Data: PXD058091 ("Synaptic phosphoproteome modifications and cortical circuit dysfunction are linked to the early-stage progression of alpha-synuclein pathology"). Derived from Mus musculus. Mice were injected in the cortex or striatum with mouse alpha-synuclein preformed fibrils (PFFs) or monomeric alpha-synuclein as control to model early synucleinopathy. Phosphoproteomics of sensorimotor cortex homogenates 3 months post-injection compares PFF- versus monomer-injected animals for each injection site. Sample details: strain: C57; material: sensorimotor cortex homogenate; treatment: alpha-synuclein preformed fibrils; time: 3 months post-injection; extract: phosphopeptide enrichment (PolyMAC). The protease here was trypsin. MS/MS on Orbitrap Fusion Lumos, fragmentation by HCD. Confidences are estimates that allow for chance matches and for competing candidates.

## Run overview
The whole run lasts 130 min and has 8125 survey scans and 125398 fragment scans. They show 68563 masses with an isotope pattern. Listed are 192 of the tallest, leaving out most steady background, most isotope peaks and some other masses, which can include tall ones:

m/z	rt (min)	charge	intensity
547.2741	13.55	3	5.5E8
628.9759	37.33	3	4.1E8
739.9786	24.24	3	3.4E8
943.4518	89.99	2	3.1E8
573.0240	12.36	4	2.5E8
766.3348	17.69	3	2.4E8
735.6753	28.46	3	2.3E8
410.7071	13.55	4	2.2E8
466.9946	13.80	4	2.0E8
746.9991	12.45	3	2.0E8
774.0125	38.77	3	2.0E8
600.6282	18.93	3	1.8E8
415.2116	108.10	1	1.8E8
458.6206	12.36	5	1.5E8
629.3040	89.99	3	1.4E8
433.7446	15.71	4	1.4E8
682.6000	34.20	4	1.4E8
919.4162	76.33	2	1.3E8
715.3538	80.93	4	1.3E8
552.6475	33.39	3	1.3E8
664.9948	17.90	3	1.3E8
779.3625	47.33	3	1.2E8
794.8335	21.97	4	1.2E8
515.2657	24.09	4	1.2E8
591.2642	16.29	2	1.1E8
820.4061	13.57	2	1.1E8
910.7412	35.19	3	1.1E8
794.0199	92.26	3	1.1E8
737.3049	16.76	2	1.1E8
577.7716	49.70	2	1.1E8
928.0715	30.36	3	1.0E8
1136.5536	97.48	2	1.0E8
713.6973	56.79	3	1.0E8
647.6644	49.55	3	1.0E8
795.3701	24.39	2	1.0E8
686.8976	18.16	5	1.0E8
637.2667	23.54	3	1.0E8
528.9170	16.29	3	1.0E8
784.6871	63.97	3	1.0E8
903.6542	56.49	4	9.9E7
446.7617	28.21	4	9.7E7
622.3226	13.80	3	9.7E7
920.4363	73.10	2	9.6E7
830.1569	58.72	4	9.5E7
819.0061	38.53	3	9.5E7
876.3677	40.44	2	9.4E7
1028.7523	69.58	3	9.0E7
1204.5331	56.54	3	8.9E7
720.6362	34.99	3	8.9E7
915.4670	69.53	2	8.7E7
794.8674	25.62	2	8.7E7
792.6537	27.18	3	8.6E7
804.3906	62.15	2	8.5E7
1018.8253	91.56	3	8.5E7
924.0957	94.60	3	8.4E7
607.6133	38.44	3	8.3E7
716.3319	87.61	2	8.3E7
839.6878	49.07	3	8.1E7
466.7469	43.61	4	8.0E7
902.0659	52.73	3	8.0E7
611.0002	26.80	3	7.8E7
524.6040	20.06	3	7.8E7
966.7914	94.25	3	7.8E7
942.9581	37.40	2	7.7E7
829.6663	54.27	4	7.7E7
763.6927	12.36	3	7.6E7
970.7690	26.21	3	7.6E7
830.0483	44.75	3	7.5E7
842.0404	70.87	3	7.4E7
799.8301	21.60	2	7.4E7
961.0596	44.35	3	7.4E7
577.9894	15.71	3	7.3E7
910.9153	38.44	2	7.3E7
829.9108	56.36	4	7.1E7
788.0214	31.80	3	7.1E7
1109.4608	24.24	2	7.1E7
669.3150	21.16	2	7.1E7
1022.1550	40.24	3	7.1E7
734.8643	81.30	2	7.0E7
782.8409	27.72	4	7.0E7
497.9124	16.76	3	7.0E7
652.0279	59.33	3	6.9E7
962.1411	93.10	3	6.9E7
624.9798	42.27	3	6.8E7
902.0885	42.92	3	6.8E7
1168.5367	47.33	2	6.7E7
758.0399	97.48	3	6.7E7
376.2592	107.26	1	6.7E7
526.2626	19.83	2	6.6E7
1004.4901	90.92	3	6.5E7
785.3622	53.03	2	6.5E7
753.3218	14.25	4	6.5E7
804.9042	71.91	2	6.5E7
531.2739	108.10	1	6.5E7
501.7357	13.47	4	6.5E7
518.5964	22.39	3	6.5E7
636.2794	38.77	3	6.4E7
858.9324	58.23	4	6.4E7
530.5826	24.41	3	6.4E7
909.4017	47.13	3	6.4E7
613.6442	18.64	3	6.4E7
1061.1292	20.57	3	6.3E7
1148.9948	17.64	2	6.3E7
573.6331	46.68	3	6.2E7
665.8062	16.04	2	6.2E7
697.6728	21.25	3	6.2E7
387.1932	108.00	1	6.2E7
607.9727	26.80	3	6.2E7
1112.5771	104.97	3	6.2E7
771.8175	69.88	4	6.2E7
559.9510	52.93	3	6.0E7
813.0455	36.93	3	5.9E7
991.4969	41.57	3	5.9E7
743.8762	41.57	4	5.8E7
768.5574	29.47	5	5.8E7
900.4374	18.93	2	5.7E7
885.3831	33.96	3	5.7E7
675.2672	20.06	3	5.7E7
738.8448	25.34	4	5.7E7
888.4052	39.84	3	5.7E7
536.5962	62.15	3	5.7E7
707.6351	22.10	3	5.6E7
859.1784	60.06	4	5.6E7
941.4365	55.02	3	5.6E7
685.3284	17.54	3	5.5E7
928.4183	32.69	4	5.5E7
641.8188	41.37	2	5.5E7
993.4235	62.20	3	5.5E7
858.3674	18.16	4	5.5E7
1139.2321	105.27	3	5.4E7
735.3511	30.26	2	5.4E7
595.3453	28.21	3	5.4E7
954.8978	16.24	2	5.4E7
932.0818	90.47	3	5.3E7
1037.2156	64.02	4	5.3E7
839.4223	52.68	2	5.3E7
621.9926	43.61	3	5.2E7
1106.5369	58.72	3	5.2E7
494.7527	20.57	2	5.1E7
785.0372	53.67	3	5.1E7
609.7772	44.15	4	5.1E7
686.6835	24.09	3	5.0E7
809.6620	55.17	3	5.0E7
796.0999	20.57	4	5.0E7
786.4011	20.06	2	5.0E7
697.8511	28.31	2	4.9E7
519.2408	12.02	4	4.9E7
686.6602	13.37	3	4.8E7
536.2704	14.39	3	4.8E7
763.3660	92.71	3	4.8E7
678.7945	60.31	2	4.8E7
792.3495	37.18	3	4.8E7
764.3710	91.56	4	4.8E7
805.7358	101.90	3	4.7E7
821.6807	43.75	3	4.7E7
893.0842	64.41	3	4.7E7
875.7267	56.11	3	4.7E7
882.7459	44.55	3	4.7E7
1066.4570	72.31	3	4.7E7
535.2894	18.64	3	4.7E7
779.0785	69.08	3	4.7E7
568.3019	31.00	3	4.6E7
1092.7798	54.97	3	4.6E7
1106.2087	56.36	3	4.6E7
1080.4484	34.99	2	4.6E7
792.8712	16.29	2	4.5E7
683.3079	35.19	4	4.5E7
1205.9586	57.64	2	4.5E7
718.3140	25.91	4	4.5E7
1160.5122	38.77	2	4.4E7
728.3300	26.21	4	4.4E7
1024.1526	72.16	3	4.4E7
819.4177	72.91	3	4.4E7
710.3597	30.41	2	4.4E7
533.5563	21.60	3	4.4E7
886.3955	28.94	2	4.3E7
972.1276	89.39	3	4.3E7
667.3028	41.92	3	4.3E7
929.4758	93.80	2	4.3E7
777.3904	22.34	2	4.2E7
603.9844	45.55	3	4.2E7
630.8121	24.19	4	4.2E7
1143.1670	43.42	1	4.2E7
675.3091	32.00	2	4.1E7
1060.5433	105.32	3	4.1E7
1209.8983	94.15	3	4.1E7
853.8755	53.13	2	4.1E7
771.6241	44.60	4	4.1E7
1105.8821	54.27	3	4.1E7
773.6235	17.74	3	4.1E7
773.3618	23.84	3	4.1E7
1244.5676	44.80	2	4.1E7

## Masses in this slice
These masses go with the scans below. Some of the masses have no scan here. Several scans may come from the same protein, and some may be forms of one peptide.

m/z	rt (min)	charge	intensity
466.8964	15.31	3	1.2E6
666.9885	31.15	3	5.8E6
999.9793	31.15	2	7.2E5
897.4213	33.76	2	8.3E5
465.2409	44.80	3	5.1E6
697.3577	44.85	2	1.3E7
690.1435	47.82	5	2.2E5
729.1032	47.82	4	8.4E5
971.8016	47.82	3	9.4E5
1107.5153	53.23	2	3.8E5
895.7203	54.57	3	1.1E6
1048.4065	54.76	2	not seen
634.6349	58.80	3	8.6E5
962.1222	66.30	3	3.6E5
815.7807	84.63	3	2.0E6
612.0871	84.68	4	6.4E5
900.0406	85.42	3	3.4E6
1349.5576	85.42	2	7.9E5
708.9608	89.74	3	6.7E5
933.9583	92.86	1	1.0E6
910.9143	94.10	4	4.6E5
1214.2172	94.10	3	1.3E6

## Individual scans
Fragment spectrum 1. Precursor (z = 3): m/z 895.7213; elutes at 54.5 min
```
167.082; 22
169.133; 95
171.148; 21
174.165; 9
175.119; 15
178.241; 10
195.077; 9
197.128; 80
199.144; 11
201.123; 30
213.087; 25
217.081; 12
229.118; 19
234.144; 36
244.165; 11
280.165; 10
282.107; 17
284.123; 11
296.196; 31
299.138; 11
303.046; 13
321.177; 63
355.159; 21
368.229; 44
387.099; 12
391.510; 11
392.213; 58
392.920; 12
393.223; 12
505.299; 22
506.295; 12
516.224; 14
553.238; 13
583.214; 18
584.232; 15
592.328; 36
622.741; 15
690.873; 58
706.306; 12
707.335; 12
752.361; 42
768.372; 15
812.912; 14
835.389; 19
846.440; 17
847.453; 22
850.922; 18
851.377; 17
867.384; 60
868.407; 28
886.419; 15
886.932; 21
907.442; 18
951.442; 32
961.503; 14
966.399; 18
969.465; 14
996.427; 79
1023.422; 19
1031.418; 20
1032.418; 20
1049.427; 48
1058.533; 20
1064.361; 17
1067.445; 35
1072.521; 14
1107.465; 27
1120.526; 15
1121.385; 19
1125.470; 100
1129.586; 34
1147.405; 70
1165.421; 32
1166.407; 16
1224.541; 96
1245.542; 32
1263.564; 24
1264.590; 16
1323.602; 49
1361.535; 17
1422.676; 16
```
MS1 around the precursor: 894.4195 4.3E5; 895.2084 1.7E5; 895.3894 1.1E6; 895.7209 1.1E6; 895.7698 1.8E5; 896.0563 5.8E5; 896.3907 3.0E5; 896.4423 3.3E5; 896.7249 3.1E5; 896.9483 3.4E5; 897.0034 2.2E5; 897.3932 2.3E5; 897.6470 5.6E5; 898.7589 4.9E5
Possible sequences:
  KGS[Phospho]ISS[Phospho]TQDTPVVVEEDC[Carbamidomethyl]SLASSK picked at isotope +1, probability 50%
  KGS[Phospho]ISST[Phospho]QDTPVVVEEDC[Carbamidomethyl]SLASSK picked at isotope +1, probability 20%
  KGSIS[Phospho]S[Phospho]TQDTPVVVEEDC[Carbamidomethyl]SLASSK picked at isotope +1, probability 15%
  KGS[Phospho]IS[Phospho]STQDTPVVVEEDC[Carbamidomethyl]SLASSK picked at isotope +1, probability 10%
Fragment ions for the leading candidate:
internal PV-CO	169.133
internal VV-CO	171.148
internal PV	197.128
internal VV	199.144
internal IS	201.123
internal DT	217.081
internal VE	229.118
y2+	234.144
internal PVV	296.196
y3+	321.177
b4-H3PO4+	368.229
y4+	392.213
y5+	505.299
b5+	553.238
b10++	583.214
y6+	592.328
b11-H2O++	622.741
y7+	752.361
y8+	867.384
y16++	868.407
b9-H3PO4+	966.399
y9+	996.427
b9+	1064.361
b10-H3PO4+	1067.445
y10-H2O+	1107.465
y10+	1125.470
b10-H2O+	1147.405
b10+	1165.421
y11+	1224.541
b12-H3PO4+	1263.564
y12+	1323.602
b12+	1361.535
y13+	1422.676

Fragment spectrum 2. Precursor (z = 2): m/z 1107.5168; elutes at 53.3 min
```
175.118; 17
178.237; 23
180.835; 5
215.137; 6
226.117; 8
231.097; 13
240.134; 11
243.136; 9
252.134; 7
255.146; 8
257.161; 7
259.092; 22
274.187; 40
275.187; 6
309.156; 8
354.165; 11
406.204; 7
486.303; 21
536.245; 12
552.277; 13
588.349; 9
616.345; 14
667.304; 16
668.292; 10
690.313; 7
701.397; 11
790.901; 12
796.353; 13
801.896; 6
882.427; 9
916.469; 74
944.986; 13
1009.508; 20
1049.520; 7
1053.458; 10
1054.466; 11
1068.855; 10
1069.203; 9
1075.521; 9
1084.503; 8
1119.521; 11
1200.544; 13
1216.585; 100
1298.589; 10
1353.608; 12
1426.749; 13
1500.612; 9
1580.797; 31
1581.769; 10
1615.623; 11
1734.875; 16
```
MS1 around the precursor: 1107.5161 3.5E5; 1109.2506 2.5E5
Possible sequences:
  S[Phospho]TGGPPGPGPLPGPQGLSSSSGSR, probability 70%
  ST[Phospho]GGPPGPGPLPGPQGLSSSSGSR, probability 20%
Fragment ions for the leading candidate:
y1+	175.118
internal PQ	226.117
internal GPP	252.134
internal GGPP	309.156
y4+	406.204
b7-H3PO4+	536.245
y7+	667.304
b9-H3PO4+	690.313
y17++	790.901
y20++	916.469
y21++	944.986
y12+	1119.521
y13+	1216.585
y15+	1426.749
y17+	1580.797
y19+	1734.875

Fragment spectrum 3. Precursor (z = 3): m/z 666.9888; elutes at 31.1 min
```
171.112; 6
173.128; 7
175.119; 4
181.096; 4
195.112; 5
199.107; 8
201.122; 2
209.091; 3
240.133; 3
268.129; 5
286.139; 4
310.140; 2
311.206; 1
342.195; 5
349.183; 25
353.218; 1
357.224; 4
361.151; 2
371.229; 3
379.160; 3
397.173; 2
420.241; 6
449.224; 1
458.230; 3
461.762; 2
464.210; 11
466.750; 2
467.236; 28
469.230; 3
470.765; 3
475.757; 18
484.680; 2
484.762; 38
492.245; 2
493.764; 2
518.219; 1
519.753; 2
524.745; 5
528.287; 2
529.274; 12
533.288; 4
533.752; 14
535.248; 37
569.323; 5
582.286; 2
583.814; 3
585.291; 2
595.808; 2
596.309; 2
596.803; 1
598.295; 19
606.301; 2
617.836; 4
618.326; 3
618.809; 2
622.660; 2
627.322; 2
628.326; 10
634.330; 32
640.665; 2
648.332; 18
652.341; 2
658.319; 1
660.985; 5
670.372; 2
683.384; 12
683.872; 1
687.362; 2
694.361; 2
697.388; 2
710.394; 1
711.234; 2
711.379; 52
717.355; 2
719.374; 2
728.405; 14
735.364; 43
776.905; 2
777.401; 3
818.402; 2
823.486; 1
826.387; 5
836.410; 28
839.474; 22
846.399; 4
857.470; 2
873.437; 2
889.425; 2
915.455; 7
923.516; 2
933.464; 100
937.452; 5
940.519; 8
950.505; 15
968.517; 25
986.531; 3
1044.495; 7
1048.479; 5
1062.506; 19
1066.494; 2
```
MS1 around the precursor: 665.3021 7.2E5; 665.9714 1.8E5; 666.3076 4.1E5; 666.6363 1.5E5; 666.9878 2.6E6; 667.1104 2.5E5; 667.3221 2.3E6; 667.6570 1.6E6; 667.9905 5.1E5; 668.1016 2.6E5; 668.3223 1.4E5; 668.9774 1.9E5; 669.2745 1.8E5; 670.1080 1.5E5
Possible sequences:
  LSRGDS[Phospho]LKEPTSIADSSR, probability 99%
Fragment ions:
internal PT-CO	171.112
a2+	173.128
y1+	175.119
internal PT-H2O	181.096
internal PT	199.107
b2+	201.122
y5++	268.129
internal PTS	286.139
y3+	349.183
internal LKE-H2O	353.218
b3+	357.224
internal LKE	371.229
b8-H3PO4++	420.241
y9-H2O++	458.230
y4+	464.210
y9++	467.236
b8++	469.230
b9-H3PO4++	484.762
y5-NH3+	518.219
b9-H2O++	524.745
b5+	529.274
b10-H3PO4++	533.288
b9++	533.752
y5+	535.248
b11-H3PO4++	583.814
internal PTSIAD	585.291
y11++	595.808
y11++ isotope	596.309
b6-H3PO4+	598.295
precursor-H3PO4+++	634.330
y6+	648.332
y12++	652.341
precursor-H2O+++	660.985
b13-H3PO4++	683.872
b7-H3PO4+	711.379
y7-H2O+	717.355
y7+	735.364
b15-H3PO4++	776.905
b15-H3PO4++ isotope	777.401
y8-H2O+	818.402
y8+	836.410
b8-H3PO4+	839.474
y9-H2O+	915.455
y9+	933.464
b8+	937.452
b9-H3PO4+	968.517
y10-H2O+	1044.495
b9-H2O+	1048.479
y10+	1062.506
b9+	1066.494

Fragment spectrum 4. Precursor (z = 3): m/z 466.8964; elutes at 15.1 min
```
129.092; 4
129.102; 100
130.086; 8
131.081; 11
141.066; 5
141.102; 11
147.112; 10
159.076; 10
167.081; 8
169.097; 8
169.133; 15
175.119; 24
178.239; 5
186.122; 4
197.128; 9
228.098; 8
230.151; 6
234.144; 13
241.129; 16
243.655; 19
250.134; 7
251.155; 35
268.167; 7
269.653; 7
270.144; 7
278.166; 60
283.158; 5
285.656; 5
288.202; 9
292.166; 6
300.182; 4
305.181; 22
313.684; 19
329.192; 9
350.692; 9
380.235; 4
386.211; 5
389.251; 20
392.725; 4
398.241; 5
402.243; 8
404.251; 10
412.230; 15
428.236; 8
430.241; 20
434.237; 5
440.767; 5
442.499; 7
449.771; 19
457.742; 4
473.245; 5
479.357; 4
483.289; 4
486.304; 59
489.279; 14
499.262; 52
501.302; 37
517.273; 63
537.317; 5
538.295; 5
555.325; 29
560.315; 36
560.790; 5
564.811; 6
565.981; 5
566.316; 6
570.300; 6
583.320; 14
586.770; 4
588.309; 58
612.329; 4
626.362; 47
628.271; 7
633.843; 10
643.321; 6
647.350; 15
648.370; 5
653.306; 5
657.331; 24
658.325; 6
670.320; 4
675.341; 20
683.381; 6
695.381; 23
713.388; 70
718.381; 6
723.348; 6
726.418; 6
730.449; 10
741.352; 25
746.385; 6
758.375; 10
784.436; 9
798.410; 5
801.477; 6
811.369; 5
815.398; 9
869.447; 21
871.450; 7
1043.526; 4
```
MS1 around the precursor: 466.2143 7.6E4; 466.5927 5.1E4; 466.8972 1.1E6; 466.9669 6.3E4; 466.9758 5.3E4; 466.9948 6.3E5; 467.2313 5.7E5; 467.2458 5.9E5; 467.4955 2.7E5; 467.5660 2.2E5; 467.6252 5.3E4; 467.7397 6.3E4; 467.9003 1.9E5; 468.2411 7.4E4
Possible sequences:
  RTATSASAS[Phospho]PTLR, probability 99%
Fragment ions:
internal SA-CO	131.081
internal SA-H2O	141.066
internal SA	159.076
y1+	175.119
y3-H2O++	186.122
b2-NH3+	241.129
y4++	243.655
b5-H2O++	250.134
y5-H3PO4++	278.166
b6-H2O++	285.656
y2+	288.202
y6-H3PO4++	313.684
b3+	329.192
y3+	389.251
a4+	402.243
b4-H2O+	412.230
b4+	430.241
precursor-H3PO4+++	434.237
y4+	486.304
a5+	489.279
b5-H2O+	499.262
b5+	517.273
y5-H3PO4+	555.325
a6+	560.315
b6-H2O+	570.300
b6+	588.309
y6-H3PO4+	626.362
a7+	647.350
y5+	653.306
b7-H2O+	657.331
b7+	675.341
y7-H3PO4+	713.388
a8+	718.381
b8+	746.385
y8-H3PO4+	784.436
y7+	811.369
b9-H3PO4+	815.398

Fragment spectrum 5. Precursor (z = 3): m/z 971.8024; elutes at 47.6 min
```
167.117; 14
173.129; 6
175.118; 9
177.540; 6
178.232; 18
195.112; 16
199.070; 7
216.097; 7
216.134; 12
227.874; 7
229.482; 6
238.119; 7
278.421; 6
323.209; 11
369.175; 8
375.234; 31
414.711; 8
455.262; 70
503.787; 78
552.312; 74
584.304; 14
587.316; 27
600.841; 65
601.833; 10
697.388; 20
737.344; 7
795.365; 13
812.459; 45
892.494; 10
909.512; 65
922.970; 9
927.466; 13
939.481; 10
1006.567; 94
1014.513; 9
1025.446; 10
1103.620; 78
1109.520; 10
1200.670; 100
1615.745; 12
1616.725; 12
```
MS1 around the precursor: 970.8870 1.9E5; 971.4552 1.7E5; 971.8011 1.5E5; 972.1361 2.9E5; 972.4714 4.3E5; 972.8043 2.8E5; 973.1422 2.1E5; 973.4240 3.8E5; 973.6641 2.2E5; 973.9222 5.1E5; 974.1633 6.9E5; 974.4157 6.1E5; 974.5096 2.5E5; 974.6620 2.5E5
Possible sequences:
  SKGS[Phospho]LEITESQSADAEPPPPPKPDLSR, probability 95%
Fragment ions:
internal PP-CO	167.117
y1+	175.118
internal PP	195.112
internal SQ	216.097
b2+	216.134
internal PPK	323.209
y3+	375.234
y8++	455.262
y9++	503.787
y10++	552.312
b6-H3PO4+	584.304
y5+	587.316
y11++	600.841
b7-H3PO4+	697.388
b7+	795.365
y7+	812.459
y8-NH3+	892.494
y8+	909.512
y9+	1006.567
b10-H3PO4+	1014.513
b9+	1025.446
y10+	1103.620
y11+	1200.670
b16-H3PO4+	1615.745

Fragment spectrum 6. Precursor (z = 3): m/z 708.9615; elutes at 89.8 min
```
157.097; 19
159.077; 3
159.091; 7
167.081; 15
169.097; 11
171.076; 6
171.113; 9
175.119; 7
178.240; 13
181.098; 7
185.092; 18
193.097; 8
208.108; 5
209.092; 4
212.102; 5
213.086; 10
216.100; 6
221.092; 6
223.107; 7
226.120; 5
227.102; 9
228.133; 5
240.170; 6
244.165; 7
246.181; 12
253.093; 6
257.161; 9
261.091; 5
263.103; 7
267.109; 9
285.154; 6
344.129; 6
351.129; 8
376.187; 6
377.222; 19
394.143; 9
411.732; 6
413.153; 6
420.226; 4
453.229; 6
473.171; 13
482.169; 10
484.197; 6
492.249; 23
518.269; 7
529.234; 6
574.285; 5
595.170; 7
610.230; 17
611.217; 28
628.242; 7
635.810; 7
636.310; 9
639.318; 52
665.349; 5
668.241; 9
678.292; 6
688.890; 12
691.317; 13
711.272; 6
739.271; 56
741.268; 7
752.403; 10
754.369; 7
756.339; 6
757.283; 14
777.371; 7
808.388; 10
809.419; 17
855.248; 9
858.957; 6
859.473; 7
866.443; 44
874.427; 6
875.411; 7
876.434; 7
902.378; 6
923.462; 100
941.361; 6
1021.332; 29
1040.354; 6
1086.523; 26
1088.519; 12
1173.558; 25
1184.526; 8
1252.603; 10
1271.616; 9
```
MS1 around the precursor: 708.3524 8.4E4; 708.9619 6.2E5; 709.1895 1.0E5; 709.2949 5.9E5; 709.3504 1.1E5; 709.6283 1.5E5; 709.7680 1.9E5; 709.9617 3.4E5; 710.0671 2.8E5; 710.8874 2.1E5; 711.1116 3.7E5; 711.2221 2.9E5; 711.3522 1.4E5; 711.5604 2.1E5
Possible sequences:
  GASS[Phospho]PDMEPSYGGGLFDMVK, probability 90%
  GAS[Phospho]SPDMEPSYGGGLFDMVK, probability 10%
Fragment ions for the leading candidate:
internal PS-CO	157.097
internal AS	159.077
internal PS-H2O	167.081
internal GL	171.113
internal PS	185.092
internal YG-CO	193.097
internal EP-H2O	209.092
internal PD	213.086
b3+	216.100
internal YG	221.092
internal EP	227.102
internal GGL	228.133
y2+	246.181
internal ME	261.091
internal FD	263.103
internal GGGL	285.154
internal PDM	344.129
internal LFD	376.187
y3+	377.222
internal FDM	394.143
y9-H2O++	453.229
internal PDME	473.171
y4+	492.249
b6+	595.170
b7-H3PO4+	628.242
y12++	635.810
y12++ isotope	636.310
y5+	639.318
y13-H2O++	691.317
y6+	752.403
b8-H3PO4+	757.283
y7+	809.419
b8+	855.248
y8+	866.443
y9+	923.462
b10-H3PO4+	941.361
b10-H2O+	1021.332
y10+	1086.523
y11+	1173.558
y12-H2O+	1252.603

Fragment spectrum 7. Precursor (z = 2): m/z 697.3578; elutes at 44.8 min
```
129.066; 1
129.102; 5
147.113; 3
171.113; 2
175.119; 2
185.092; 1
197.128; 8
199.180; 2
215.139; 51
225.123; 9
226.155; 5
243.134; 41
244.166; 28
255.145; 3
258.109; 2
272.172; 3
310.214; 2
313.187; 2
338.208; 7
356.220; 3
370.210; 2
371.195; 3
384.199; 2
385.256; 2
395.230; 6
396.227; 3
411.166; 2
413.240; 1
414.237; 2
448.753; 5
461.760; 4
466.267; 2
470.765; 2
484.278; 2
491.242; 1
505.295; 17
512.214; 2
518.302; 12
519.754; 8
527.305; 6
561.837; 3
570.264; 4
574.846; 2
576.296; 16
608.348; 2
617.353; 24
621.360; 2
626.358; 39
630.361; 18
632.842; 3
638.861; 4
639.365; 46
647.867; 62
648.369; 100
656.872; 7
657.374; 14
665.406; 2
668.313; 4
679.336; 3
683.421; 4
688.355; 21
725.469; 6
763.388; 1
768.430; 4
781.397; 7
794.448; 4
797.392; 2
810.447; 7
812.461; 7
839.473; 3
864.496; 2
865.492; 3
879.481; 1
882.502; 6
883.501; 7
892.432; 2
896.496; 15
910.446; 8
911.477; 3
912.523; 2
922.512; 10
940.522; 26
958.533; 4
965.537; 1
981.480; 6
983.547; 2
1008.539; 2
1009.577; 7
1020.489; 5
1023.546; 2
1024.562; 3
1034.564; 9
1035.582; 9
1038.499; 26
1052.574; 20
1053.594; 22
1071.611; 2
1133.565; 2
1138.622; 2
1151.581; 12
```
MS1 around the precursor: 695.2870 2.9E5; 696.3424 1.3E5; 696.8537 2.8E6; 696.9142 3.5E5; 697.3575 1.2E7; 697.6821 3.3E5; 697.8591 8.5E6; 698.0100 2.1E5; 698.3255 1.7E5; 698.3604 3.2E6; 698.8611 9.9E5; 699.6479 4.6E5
Possible sequences:
  ELLGAELRTS[Phospho]PK, probability 99%
Fragment ions:
internal GA	129.066
y1-H2O+	129.102
y1+	147.113
internal LG	171.113
a2+	215.139
b2-H2O+	225.123
y2-H2O+	226.155
b2+	243.134
y2+	244.166
internal GAE	258.109
y3-H3PO4+	313.187
b3-H2O+	338.208
b3+	356.220
internal LGAE	371.195
b4-H2O+	395.230
y3+	411.166
b4+	413.240
y4-H3PO4+	414.237
b5-H2O+	466.267
y9-H3PO4++	470.765
b5+	484.278
y8++	491.242
y4+	512.214
y9++	519.754
y10-H3PO4++	527.305
y10++	576.296
y11++	632.842
precursor-H3PO4++	648.369
y5+	668.313
y6-H3PO4+	683.421
precursor-H2O++	688.355
y6-H2O+	763.388
y6+	781.397
y7-H3PO4+	812.461
b8-H2O+	864.496
b8-NH3+	865.492
b8+	882.502
y8-H3PO4+	883.501
y7-H2O+	892.432
y7+	910.446
y9-H3PO4+	940.522
b9-H2O+	965.537
y8+	981.480
b9+	983.547
y9-H2O+	1020.489
y9+	1038.499
b10-H3PO4+	1052.574
y10-H3PO4+	1053.594
y10-H2O+	1133.565
y10+	1151.581

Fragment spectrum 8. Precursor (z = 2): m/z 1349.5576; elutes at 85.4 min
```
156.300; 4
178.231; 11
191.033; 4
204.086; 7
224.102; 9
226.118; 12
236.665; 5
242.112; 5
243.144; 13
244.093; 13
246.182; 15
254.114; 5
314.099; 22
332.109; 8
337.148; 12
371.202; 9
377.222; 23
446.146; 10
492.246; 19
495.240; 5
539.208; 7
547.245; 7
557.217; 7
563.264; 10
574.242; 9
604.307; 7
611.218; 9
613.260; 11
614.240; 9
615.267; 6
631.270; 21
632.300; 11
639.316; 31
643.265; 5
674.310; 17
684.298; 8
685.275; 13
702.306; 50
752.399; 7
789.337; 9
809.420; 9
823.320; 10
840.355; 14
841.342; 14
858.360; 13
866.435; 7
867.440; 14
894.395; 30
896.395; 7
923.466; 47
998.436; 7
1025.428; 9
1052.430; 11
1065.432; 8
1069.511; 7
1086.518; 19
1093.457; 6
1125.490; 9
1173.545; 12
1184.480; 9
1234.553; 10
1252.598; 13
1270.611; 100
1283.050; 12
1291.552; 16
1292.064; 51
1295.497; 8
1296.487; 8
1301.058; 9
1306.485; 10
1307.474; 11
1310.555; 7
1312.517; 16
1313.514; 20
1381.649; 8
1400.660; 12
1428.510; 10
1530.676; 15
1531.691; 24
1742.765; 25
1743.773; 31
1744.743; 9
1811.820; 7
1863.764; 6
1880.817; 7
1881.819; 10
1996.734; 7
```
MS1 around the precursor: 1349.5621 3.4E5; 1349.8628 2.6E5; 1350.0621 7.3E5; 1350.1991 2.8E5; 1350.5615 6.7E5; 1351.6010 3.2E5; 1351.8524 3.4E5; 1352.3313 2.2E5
Relative to scan 6, the neutral mass is about 573.24 Da heavier. Recurring here: that scan's y4+, y5+, y6+, y7+, y8+, y9+, y10+ and y11+. Moved by the same mass: that scan's b3+ to 789.337 (b8+ here), b8+ to 1428.510 (b13+ here).
Possible sequences:
  DSENKGASS[Phospho]PDMEPSYGGGLFDMVK, probability 98%
Fragment ions:
internal NK	243.144
internal EN	244.093
y2+	246.182
b3-H2O+	314.099
b3+	332.109
internal NKGA	371.202
y3+	377.222
b4+	446.146
y4+	492.246
b5-NH3+	557.217
b5+	574.242
b6-H2O+	613.260
b6-NH3+	614.240
b6+	631.270
y5+	639.316
a7+	674.310
b7-H2O+	684.298
b7-NH3+	685.275
b7+	702.306
y6+	752.399
b8+	789.337
y7+	809.420
b9-H3PO4+	858.360
y8+	866.435
y9+	923.466
y19-H2O++	1025.428
y10-NH3+	1069.511
y10+	1086.518
y11+	1173.545
y12-H2O+	1252.598
y12+	1270.611
y24-H2O++	1283.050
y24++	1292.064
y13-H2O+	1381.649
b13+	1428.510
y14+	1530.676
y14+ isotope	1531.691
y16+	1742.765
y16+ isotope	1743.773
y17-H3PO4+	1811.820

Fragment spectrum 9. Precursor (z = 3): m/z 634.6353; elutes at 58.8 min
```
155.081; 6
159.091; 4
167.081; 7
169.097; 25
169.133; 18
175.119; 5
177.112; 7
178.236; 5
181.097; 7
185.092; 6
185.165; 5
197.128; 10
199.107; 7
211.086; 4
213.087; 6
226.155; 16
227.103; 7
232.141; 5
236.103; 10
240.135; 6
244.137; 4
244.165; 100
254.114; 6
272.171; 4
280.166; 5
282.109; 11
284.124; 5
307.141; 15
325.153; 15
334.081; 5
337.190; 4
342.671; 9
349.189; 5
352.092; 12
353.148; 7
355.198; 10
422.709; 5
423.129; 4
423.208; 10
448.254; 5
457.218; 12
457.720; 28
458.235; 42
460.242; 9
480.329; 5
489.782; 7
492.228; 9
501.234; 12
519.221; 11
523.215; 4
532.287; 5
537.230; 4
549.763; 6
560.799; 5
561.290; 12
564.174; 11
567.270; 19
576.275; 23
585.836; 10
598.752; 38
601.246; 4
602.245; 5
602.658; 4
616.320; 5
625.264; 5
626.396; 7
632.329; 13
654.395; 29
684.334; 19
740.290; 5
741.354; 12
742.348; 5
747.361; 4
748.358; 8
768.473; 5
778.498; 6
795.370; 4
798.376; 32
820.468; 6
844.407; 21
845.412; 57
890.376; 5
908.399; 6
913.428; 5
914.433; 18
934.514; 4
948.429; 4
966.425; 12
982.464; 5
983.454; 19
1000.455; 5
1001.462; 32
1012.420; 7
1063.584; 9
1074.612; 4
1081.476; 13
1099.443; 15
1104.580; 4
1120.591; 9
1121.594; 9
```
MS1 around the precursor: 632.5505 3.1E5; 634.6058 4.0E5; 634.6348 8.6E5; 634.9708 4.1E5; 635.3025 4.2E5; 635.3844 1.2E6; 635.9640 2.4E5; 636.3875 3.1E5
Possible sequences:
  RPLLSSPS[Phospho]WGGPEPEGR, probability 85%
  RPLLSS[Phospho]PSWGGPEPEGR, probability 5%
Fragment ions for the leading candidate:
imm. W	159.091
y1+	175.119
y3++	181.097
y2+	232.141
y6++	342.671
y4+	458.235
b4+	480.329
b10-H3PO4++	532.287
b11-H3PO4++	560.799
a6+	626.396
b6+	654.395
y6+	684.334
y7+	741.354
y8+	798.376
b8-H3PO4+	820.468
b10-H3PO4+	1063.584
b11-H3PO4+	1120.591
b11-H3PO4+ isotope	1121.594

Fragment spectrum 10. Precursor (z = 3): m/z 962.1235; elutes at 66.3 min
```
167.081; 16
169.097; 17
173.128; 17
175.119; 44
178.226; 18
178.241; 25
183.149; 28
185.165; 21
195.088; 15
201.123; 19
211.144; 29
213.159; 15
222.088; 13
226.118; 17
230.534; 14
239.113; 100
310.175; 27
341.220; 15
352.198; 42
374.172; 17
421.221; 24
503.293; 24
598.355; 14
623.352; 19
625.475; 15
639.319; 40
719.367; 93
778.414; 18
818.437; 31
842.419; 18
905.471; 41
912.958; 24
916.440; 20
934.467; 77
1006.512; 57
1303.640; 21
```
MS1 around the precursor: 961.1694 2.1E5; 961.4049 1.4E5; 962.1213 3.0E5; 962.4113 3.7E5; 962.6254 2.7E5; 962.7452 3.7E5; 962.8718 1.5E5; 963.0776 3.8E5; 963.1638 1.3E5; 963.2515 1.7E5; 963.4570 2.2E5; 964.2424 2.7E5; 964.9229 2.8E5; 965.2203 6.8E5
Possible sequences:
  THLSLATNEDSSLLGKDS[Phospho]PPTPTMYK picked at isotope +1, probability 85%
Fragment ions:
b2+	239.113
y2+	310.175
b3+	352.198
b4-H2O+	421.221
b6+	623.352
y5+	639.319
y8+	934.467
y12-H3PO4+	1303.640

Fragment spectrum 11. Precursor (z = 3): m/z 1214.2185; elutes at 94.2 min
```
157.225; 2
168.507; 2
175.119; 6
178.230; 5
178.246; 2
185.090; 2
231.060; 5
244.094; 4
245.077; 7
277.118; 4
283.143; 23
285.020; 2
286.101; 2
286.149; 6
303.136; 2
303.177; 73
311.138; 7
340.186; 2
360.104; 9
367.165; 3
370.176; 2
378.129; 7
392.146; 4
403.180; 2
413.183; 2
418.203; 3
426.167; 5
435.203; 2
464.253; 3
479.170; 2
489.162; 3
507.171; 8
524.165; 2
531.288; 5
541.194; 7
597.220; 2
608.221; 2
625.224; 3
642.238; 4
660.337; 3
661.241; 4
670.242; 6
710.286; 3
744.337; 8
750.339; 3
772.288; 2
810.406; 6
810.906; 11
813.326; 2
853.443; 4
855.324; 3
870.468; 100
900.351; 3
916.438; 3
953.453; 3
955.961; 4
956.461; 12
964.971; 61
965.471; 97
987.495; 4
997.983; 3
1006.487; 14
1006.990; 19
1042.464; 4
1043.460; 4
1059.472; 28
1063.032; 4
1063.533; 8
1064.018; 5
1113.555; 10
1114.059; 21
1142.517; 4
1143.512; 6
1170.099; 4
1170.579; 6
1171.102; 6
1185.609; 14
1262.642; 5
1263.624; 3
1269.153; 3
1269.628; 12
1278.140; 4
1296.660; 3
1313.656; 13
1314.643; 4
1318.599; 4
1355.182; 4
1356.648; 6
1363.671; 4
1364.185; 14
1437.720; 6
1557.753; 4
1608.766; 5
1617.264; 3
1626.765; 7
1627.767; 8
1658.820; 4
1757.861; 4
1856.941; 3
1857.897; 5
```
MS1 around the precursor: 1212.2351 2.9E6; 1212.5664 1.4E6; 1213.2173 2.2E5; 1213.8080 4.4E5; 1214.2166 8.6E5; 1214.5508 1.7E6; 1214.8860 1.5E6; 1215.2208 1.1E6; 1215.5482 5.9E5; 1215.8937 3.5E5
Possible sequences:
  YFDDEFTAQSITIT[Phospho]PPDRYDSLDPLELDQR, probability 99%
Fragment ions:
y1+	175.119
internal DD	231.060
internal DQ	244.094
internal DE	245.077
internal EF	277.118
a2+	283.143
y2-NH3+	286.149
y2+	303.177
b2+	311.138
internal PLE	340.186
internal DDE	360.104
internal FDD	378.129
internal DEF	392.146
y3+	418.203
b3+	426.167
internal FDDE	507.171
y4+	531.288
b4+	541.194
a5+	642.238
y5+	660.337
b5+	670.242
y13++	810.406
y13++ isotope	810.906
y7-NH3+	853.443
y7+	870.468
b7-H2O+	900.351
y15++	916.438
y16-H2O++	955.961
y16-NH3++	956.461
y16++	964.971
y16++ isotope	965.471
y17-H3PO4++	1006.487
y17-H3PO4++ isotope	1006.990
y18-H3PO4++	1063.032
y18-H3PO4++ isotope	1063.533
y19-H3PO4++	1113.555
y19-H3PO4++ isotope	1114.059
y20-H3PO4++	1170.099
y10+	1185.609
y24-H3PO4++	1363.671

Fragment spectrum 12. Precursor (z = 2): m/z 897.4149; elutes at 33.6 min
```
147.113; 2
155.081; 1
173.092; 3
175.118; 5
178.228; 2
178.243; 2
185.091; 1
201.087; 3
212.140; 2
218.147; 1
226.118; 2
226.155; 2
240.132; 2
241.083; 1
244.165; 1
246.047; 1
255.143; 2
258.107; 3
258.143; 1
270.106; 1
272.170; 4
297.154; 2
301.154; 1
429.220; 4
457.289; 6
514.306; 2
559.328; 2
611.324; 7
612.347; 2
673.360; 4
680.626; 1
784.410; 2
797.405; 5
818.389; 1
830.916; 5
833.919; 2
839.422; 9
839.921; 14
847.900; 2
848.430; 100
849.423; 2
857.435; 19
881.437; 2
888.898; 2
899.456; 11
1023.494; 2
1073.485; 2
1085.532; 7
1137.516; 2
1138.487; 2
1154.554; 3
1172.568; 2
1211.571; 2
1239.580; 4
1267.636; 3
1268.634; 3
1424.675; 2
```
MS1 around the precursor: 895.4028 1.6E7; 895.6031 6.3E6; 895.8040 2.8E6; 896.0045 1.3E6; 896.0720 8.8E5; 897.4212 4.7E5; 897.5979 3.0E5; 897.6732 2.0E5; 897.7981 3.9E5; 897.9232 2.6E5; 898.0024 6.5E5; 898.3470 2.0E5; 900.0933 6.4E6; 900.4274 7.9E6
Possible sequences:
  GAGSRLS[Phospho]WPESEGKPR, probability 80%
  GAGS[Phospho]RLSWPESEGKPR, probability 5%
Fragment ions for the leading candidate:
y1+	175.118
internal KP	226.155
y2-NH3+	255.143
y2+	272.170
b5+	429.220
y4+	457.289
b7-H3PO4+	611.324
y6+	673.360
b8-H3PO4+	797.405
precursor-H3PO4++	848.430
y8-H2O+	881.437
precursor-NH3++	888.898
y8+	899.456
b10-H3PO4+	1023.494
y9+	1085.532
y10-H3PO4+	1154.554
b12-H3PO4+	1239.580
y11-H3PO4+	1267.636
y11-H3PO4+ isotope	1268.634
b14-H3PO4+	1424.675

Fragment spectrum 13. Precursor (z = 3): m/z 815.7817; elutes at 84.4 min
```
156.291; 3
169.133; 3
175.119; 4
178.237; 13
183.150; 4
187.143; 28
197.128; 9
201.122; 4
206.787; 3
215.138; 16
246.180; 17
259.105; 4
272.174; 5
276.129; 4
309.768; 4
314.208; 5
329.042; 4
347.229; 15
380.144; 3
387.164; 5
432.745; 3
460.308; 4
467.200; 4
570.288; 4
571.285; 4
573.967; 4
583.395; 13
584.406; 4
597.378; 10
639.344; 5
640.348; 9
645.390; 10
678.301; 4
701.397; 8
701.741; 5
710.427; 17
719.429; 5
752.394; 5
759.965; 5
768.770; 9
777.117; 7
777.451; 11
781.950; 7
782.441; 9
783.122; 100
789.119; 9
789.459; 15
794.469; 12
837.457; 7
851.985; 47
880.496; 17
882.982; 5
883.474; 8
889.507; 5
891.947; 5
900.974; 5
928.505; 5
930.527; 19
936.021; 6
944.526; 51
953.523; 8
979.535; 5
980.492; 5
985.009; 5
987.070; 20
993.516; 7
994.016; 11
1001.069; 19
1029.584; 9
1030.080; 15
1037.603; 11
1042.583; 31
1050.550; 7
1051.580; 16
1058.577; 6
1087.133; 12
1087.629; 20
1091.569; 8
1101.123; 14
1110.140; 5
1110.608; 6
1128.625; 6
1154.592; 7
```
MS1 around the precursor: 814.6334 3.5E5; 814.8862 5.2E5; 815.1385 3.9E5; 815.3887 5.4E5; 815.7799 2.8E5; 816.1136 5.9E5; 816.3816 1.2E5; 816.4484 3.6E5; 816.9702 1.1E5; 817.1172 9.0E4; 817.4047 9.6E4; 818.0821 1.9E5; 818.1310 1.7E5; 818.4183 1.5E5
Possible sequences:
  TIVIRPPFLRPEVS[Phospho]DGQITVK, probability 99%
Fragment ions:
a2+	187.143
b2-H2O+	197.128
internal TV	201.122
b2+	215.138
y2+	246.180
b3+	314.208
y3+	347.229
y4+	460.308
b5+	583.395
b10++	597.378
y6+	645.390
b12++	710.427
y13-H2O++	752.394
b13++	759.965
precursor-H3PO4+++	783.122
b14-H3PO4++	794.469
b15-H3PO4++	851.985
b16-H3PO4++	880.496
y16-H3PO4++	882.982
b15++	900.974
y9-H3PO4+	928.505
b17-H3PO4++	944.526
b17-NH3++	985.009
b17++	993.516
b17++ isotope	994.016
b18-H3PO4++	1001.069
b19-H3PO4++	1051.580
b19-H2O++	1091.569
b20-H3PO4++	1101.123
y11-H3PO4+	1154.592

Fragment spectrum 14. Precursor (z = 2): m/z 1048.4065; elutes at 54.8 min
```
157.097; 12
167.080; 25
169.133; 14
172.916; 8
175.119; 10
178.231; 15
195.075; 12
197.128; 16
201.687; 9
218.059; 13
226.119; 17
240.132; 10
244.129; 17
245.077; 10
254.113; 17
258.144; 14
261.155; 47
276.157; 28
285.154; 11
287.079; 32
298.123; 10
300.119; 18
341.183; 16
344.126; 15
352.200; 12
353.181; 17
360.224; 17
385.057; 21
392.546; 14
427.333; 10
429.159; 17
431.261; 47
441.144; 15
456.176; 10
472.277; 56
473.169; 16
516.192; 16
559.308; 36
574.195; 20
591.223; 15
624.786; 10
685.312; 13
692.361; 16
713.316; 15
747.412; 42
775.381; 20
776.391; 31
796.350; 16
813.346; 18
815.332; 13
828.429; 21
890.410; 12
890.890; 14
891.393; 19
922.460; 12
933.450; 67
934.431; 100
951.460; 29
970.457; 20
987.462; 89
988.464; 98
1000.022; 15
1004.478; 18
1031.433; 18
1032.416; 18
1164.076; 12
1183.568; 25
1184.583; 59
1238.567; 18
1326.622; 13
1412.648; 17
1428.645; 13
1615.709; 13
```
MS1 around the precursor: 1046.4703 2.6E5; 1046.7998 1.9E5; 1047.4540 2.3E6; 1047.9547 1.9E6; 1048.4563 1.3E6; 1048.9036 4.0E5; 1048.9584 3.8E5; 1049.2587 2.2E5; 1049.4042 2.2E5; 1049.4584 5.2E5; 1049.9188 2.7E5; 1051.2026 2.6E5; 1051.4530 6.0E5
Possible sequences:
  C[Carbamidomethyl]GS[Phospho]PSDSSTSEMMEVAVNK, probability 90%
Fragment ions:
b2+	218.059
y2-NH3+	244.129
y2+	261.155
b3-H3PO4+	287.079
y3+	360.224
b3+	385.057
y4+	431.261
y17-H3PO4++	890.890
y17-H3PO4++ isotope	891.393
y11+	1238.567
y13+	1412.648

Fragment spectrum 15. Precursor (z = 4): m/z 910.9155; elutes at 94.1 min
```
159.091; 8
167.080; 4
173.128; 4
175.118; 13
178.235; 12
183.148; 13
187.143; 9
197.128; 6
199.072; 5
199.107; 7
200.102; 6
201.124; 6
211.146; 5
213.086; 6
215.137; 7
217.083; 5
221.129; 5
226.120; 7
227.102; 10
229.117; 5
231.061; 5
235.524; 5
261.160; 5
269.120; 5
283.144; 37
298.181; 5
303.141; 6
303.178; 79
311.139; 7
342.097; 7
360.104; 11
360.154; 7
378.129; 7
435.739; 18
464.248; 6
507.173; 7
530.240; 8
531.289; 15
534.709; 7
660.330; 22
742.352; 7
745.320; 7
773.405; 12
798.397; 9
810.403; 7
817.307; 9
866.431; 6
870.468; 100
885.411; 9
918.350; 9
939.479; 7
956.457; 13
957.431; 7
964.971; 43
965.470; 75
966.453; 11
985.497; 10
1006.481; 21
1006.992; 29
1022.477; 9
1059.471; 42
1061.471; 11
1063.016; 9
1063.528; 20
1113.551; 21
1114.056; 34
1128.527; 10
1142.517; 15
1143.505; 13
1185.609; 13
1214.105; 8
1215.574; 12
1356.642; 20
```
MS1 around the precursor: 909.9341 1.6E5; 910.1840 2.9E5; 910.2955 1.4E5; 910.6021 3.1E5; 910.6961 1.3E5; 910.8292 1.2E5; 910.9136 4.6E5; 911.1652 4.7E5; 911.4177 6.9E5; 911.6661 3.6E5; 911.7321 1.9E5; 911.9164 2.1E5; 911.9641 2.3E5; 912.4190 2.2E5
Same neutral mass as scan 11, in a different charge state and at about the same time. The peaks in common include that scan's y1+, y2+, y4+, y5+, y7+, y10+, y13++ and y16++.
Possible sequences:
  YFDDEFTAQSITIT[Phospho]PPDRYDSLDPLELDQR, probability 95%
Fragment ions:
internal SI-CO	173.128
y1+	175.118
internal PL-CO	183.148
internal IT-CO	187.143
internal IT-H2O	197.128
internal AQ	200.102
internal SI	201.124
internal PL	211.146
internal PD	213.086
internal IT	215.137
internal LD	229.117
internal DD	231.061
a2+	283.144
y2+	303.178
b2+	311.139
internal DDE	360.104
internal FDD	378.129
y7++	435.739
internal FDDE	507.173
y4+	531.289
y5+	660.330
y13++	810.403
b6+	817.307
y7+	870.468
b7+	918.350
y16-NH3++	956.457
y16++	964.971
y16++ isotope	965.470
y8+	985.497
y17-H3PO4++	1006.481
y19-H3PO4++	1113.551
y19-H3PO4++ isotope	1114.056
y10+	1185.609

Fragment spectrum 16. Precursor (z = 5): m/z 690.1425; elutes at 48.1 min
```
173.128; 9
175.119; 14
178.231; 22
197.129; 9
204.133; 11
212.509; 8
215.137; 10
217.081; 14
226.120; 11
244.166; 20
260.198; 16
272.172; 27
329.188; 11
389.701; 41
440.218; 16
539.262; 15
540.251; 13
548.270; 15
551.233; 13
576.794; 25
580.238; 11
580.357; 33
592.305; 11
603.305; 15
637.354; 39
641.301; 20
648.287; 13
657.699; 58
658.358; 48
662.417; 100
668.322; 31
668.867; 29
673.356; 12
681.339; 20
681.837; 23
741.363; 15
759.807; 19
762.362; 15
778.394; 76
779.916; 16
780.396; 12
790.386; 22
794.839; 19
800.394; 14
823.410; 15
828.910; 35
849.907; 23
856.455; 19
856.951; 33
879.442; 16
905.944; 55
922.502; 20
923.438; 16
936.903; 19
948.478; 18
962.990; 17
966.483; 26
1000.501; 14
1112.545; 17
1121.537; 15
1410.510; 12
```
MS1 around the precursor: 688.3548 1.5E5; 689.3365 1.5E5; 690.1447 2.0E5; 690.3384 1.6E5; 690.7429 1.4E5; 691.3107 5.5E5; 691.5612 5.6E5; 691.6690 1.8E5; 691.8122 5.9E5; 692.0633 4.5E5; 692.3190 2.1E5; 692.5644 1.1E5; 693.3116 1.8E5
Possible sequences:
  LLRQS[Phospho]PPLAGREEEPGLGDSGIQSTPGSGHAPR, probability 90%
Fragment ions:
y1+	175.119
y2+	272.172
y8++	389.701
y11-NH3++	539.262
b5-H3PO4+	580.357
y7+	681.339
y16++	762.362
y8+	778.394
b14-H3PO4++	779.916
b14++	828.910
b16-H3PO4++	856.951
y9+	879.442
b16++	905.944

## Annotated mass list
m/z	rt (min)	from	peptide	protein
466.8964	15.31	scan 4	RTATSASAS[Phospho]PTLR	Dnajc6
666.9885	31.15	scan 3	LSRGDS[Phospho]LKEPTSIADSSR	Zdhhc5
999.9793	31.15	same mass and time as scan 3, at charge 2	LSRGDS[Phospho]LKEPTSIADSSR	Zdhhc5
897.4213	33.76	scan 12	GAGSRLS[Phospho]WPESEGKPR (site uncertain)	Agap2
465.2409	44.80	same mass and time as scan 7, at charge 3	ELLGAELRTS[Phospho]PK	Agap2
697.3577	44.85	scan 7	ELLGAELRTS[Phospho]PK	Agap2
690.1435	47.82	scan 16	LLRQS[Phospho]PPLAGREEEPGLGDSGIQSTPGSGHAPR	Zdhhc5
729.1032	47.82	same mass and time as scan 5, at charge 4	SKGS[Phospho]LEITESQSADAEPPPPPKPDLSR	Zdhhc5
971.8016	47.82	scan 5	SKGS[Phospho]LEITESQSADAEPPPPPKPDLSR	Zdhhc5
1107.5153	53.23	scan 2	S[Phospho]TGGPPGPGPLPGPQGLSSSSGSR (site uncertain)	Agap2
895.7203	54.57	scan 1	KGS[Phospho]ISS[Phospho]TQDTPVVVEEDC[Carbamidomethyl]SLASSK picked at isotope +1 (site uncertain)	Pitpnm3
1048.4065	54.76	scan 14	C[Carbamidomethyl]GS[Phospho]PSDSSTSEMMEVAVNK	Akt2
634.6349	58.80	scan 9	RPLLSSPS[Phospho]WGGPEPEGR (site uncertain)	Agap2
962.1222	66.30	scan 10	THLSLATNEDSSLLGKDS[Phospho]PPTPTMYK picked at isotope +1	Zdhhc5
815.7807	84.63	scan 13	TIVIRPPFLRPEVS[Phospho]DGQITVK	Zdhhc5
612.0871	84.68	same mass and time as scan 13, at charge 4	TIVIRPPFLRPEVS[Phospho]DGQITVK	Zdhhc5
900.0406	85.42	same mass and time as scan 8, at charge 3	DSENKGASS[Phospho]PDMEPSYGGGLFDMVK	Dnajc6
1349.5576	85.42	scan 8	DSENKGASS[Phospho]PDMEPSYGGGLFDMVK	Dnajc6
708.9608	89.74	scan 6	GASS[Phospho]PDMEPSYGGGLFDMVK (site uncertain)	Dnajc6
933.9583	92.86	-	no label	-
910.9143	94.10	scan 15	YFDDEFTAQSITIT[Phospho]PPDRYDSLDPLELDQR	Akt2
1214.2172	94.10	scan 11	YFDDEFTAQSITIT[Phospho]PPDRYDSLDPLELDQR	Akt2

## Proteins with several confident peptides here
- Scans 2, 7, 9 and 12: 4 peptides of Arf-GAP with GTPase, ANK repeat and PH domain-containing protein 2 (Agap2, Q3UHD9). These scans cover residues 142-158, 205-220 and 349-384 of its 1186 residues.
- Scans 3, 5, 10, 13 and 16: 5 peptides of Palmitoyltransferase ZDHHC5 (Zdhhc5, Q8VDZ4). These scans cover residues 261-281, 296-322, 328-353, 375-392 and 550-582 of its 715 residues.
- Scans 4, 6 and 8: 3 peptides of Auxilin (Dnajc6, Q80TZ3). These scans cover residues 28-52 and 587-599 of its 938 residues.
- Scans 11, 14 and 15: 2 peptides of RAC-beta serine/threonine-protein kinase (Akt2, Q60823). These scans cover residues 124-142 and 438-467 of its 481 residues.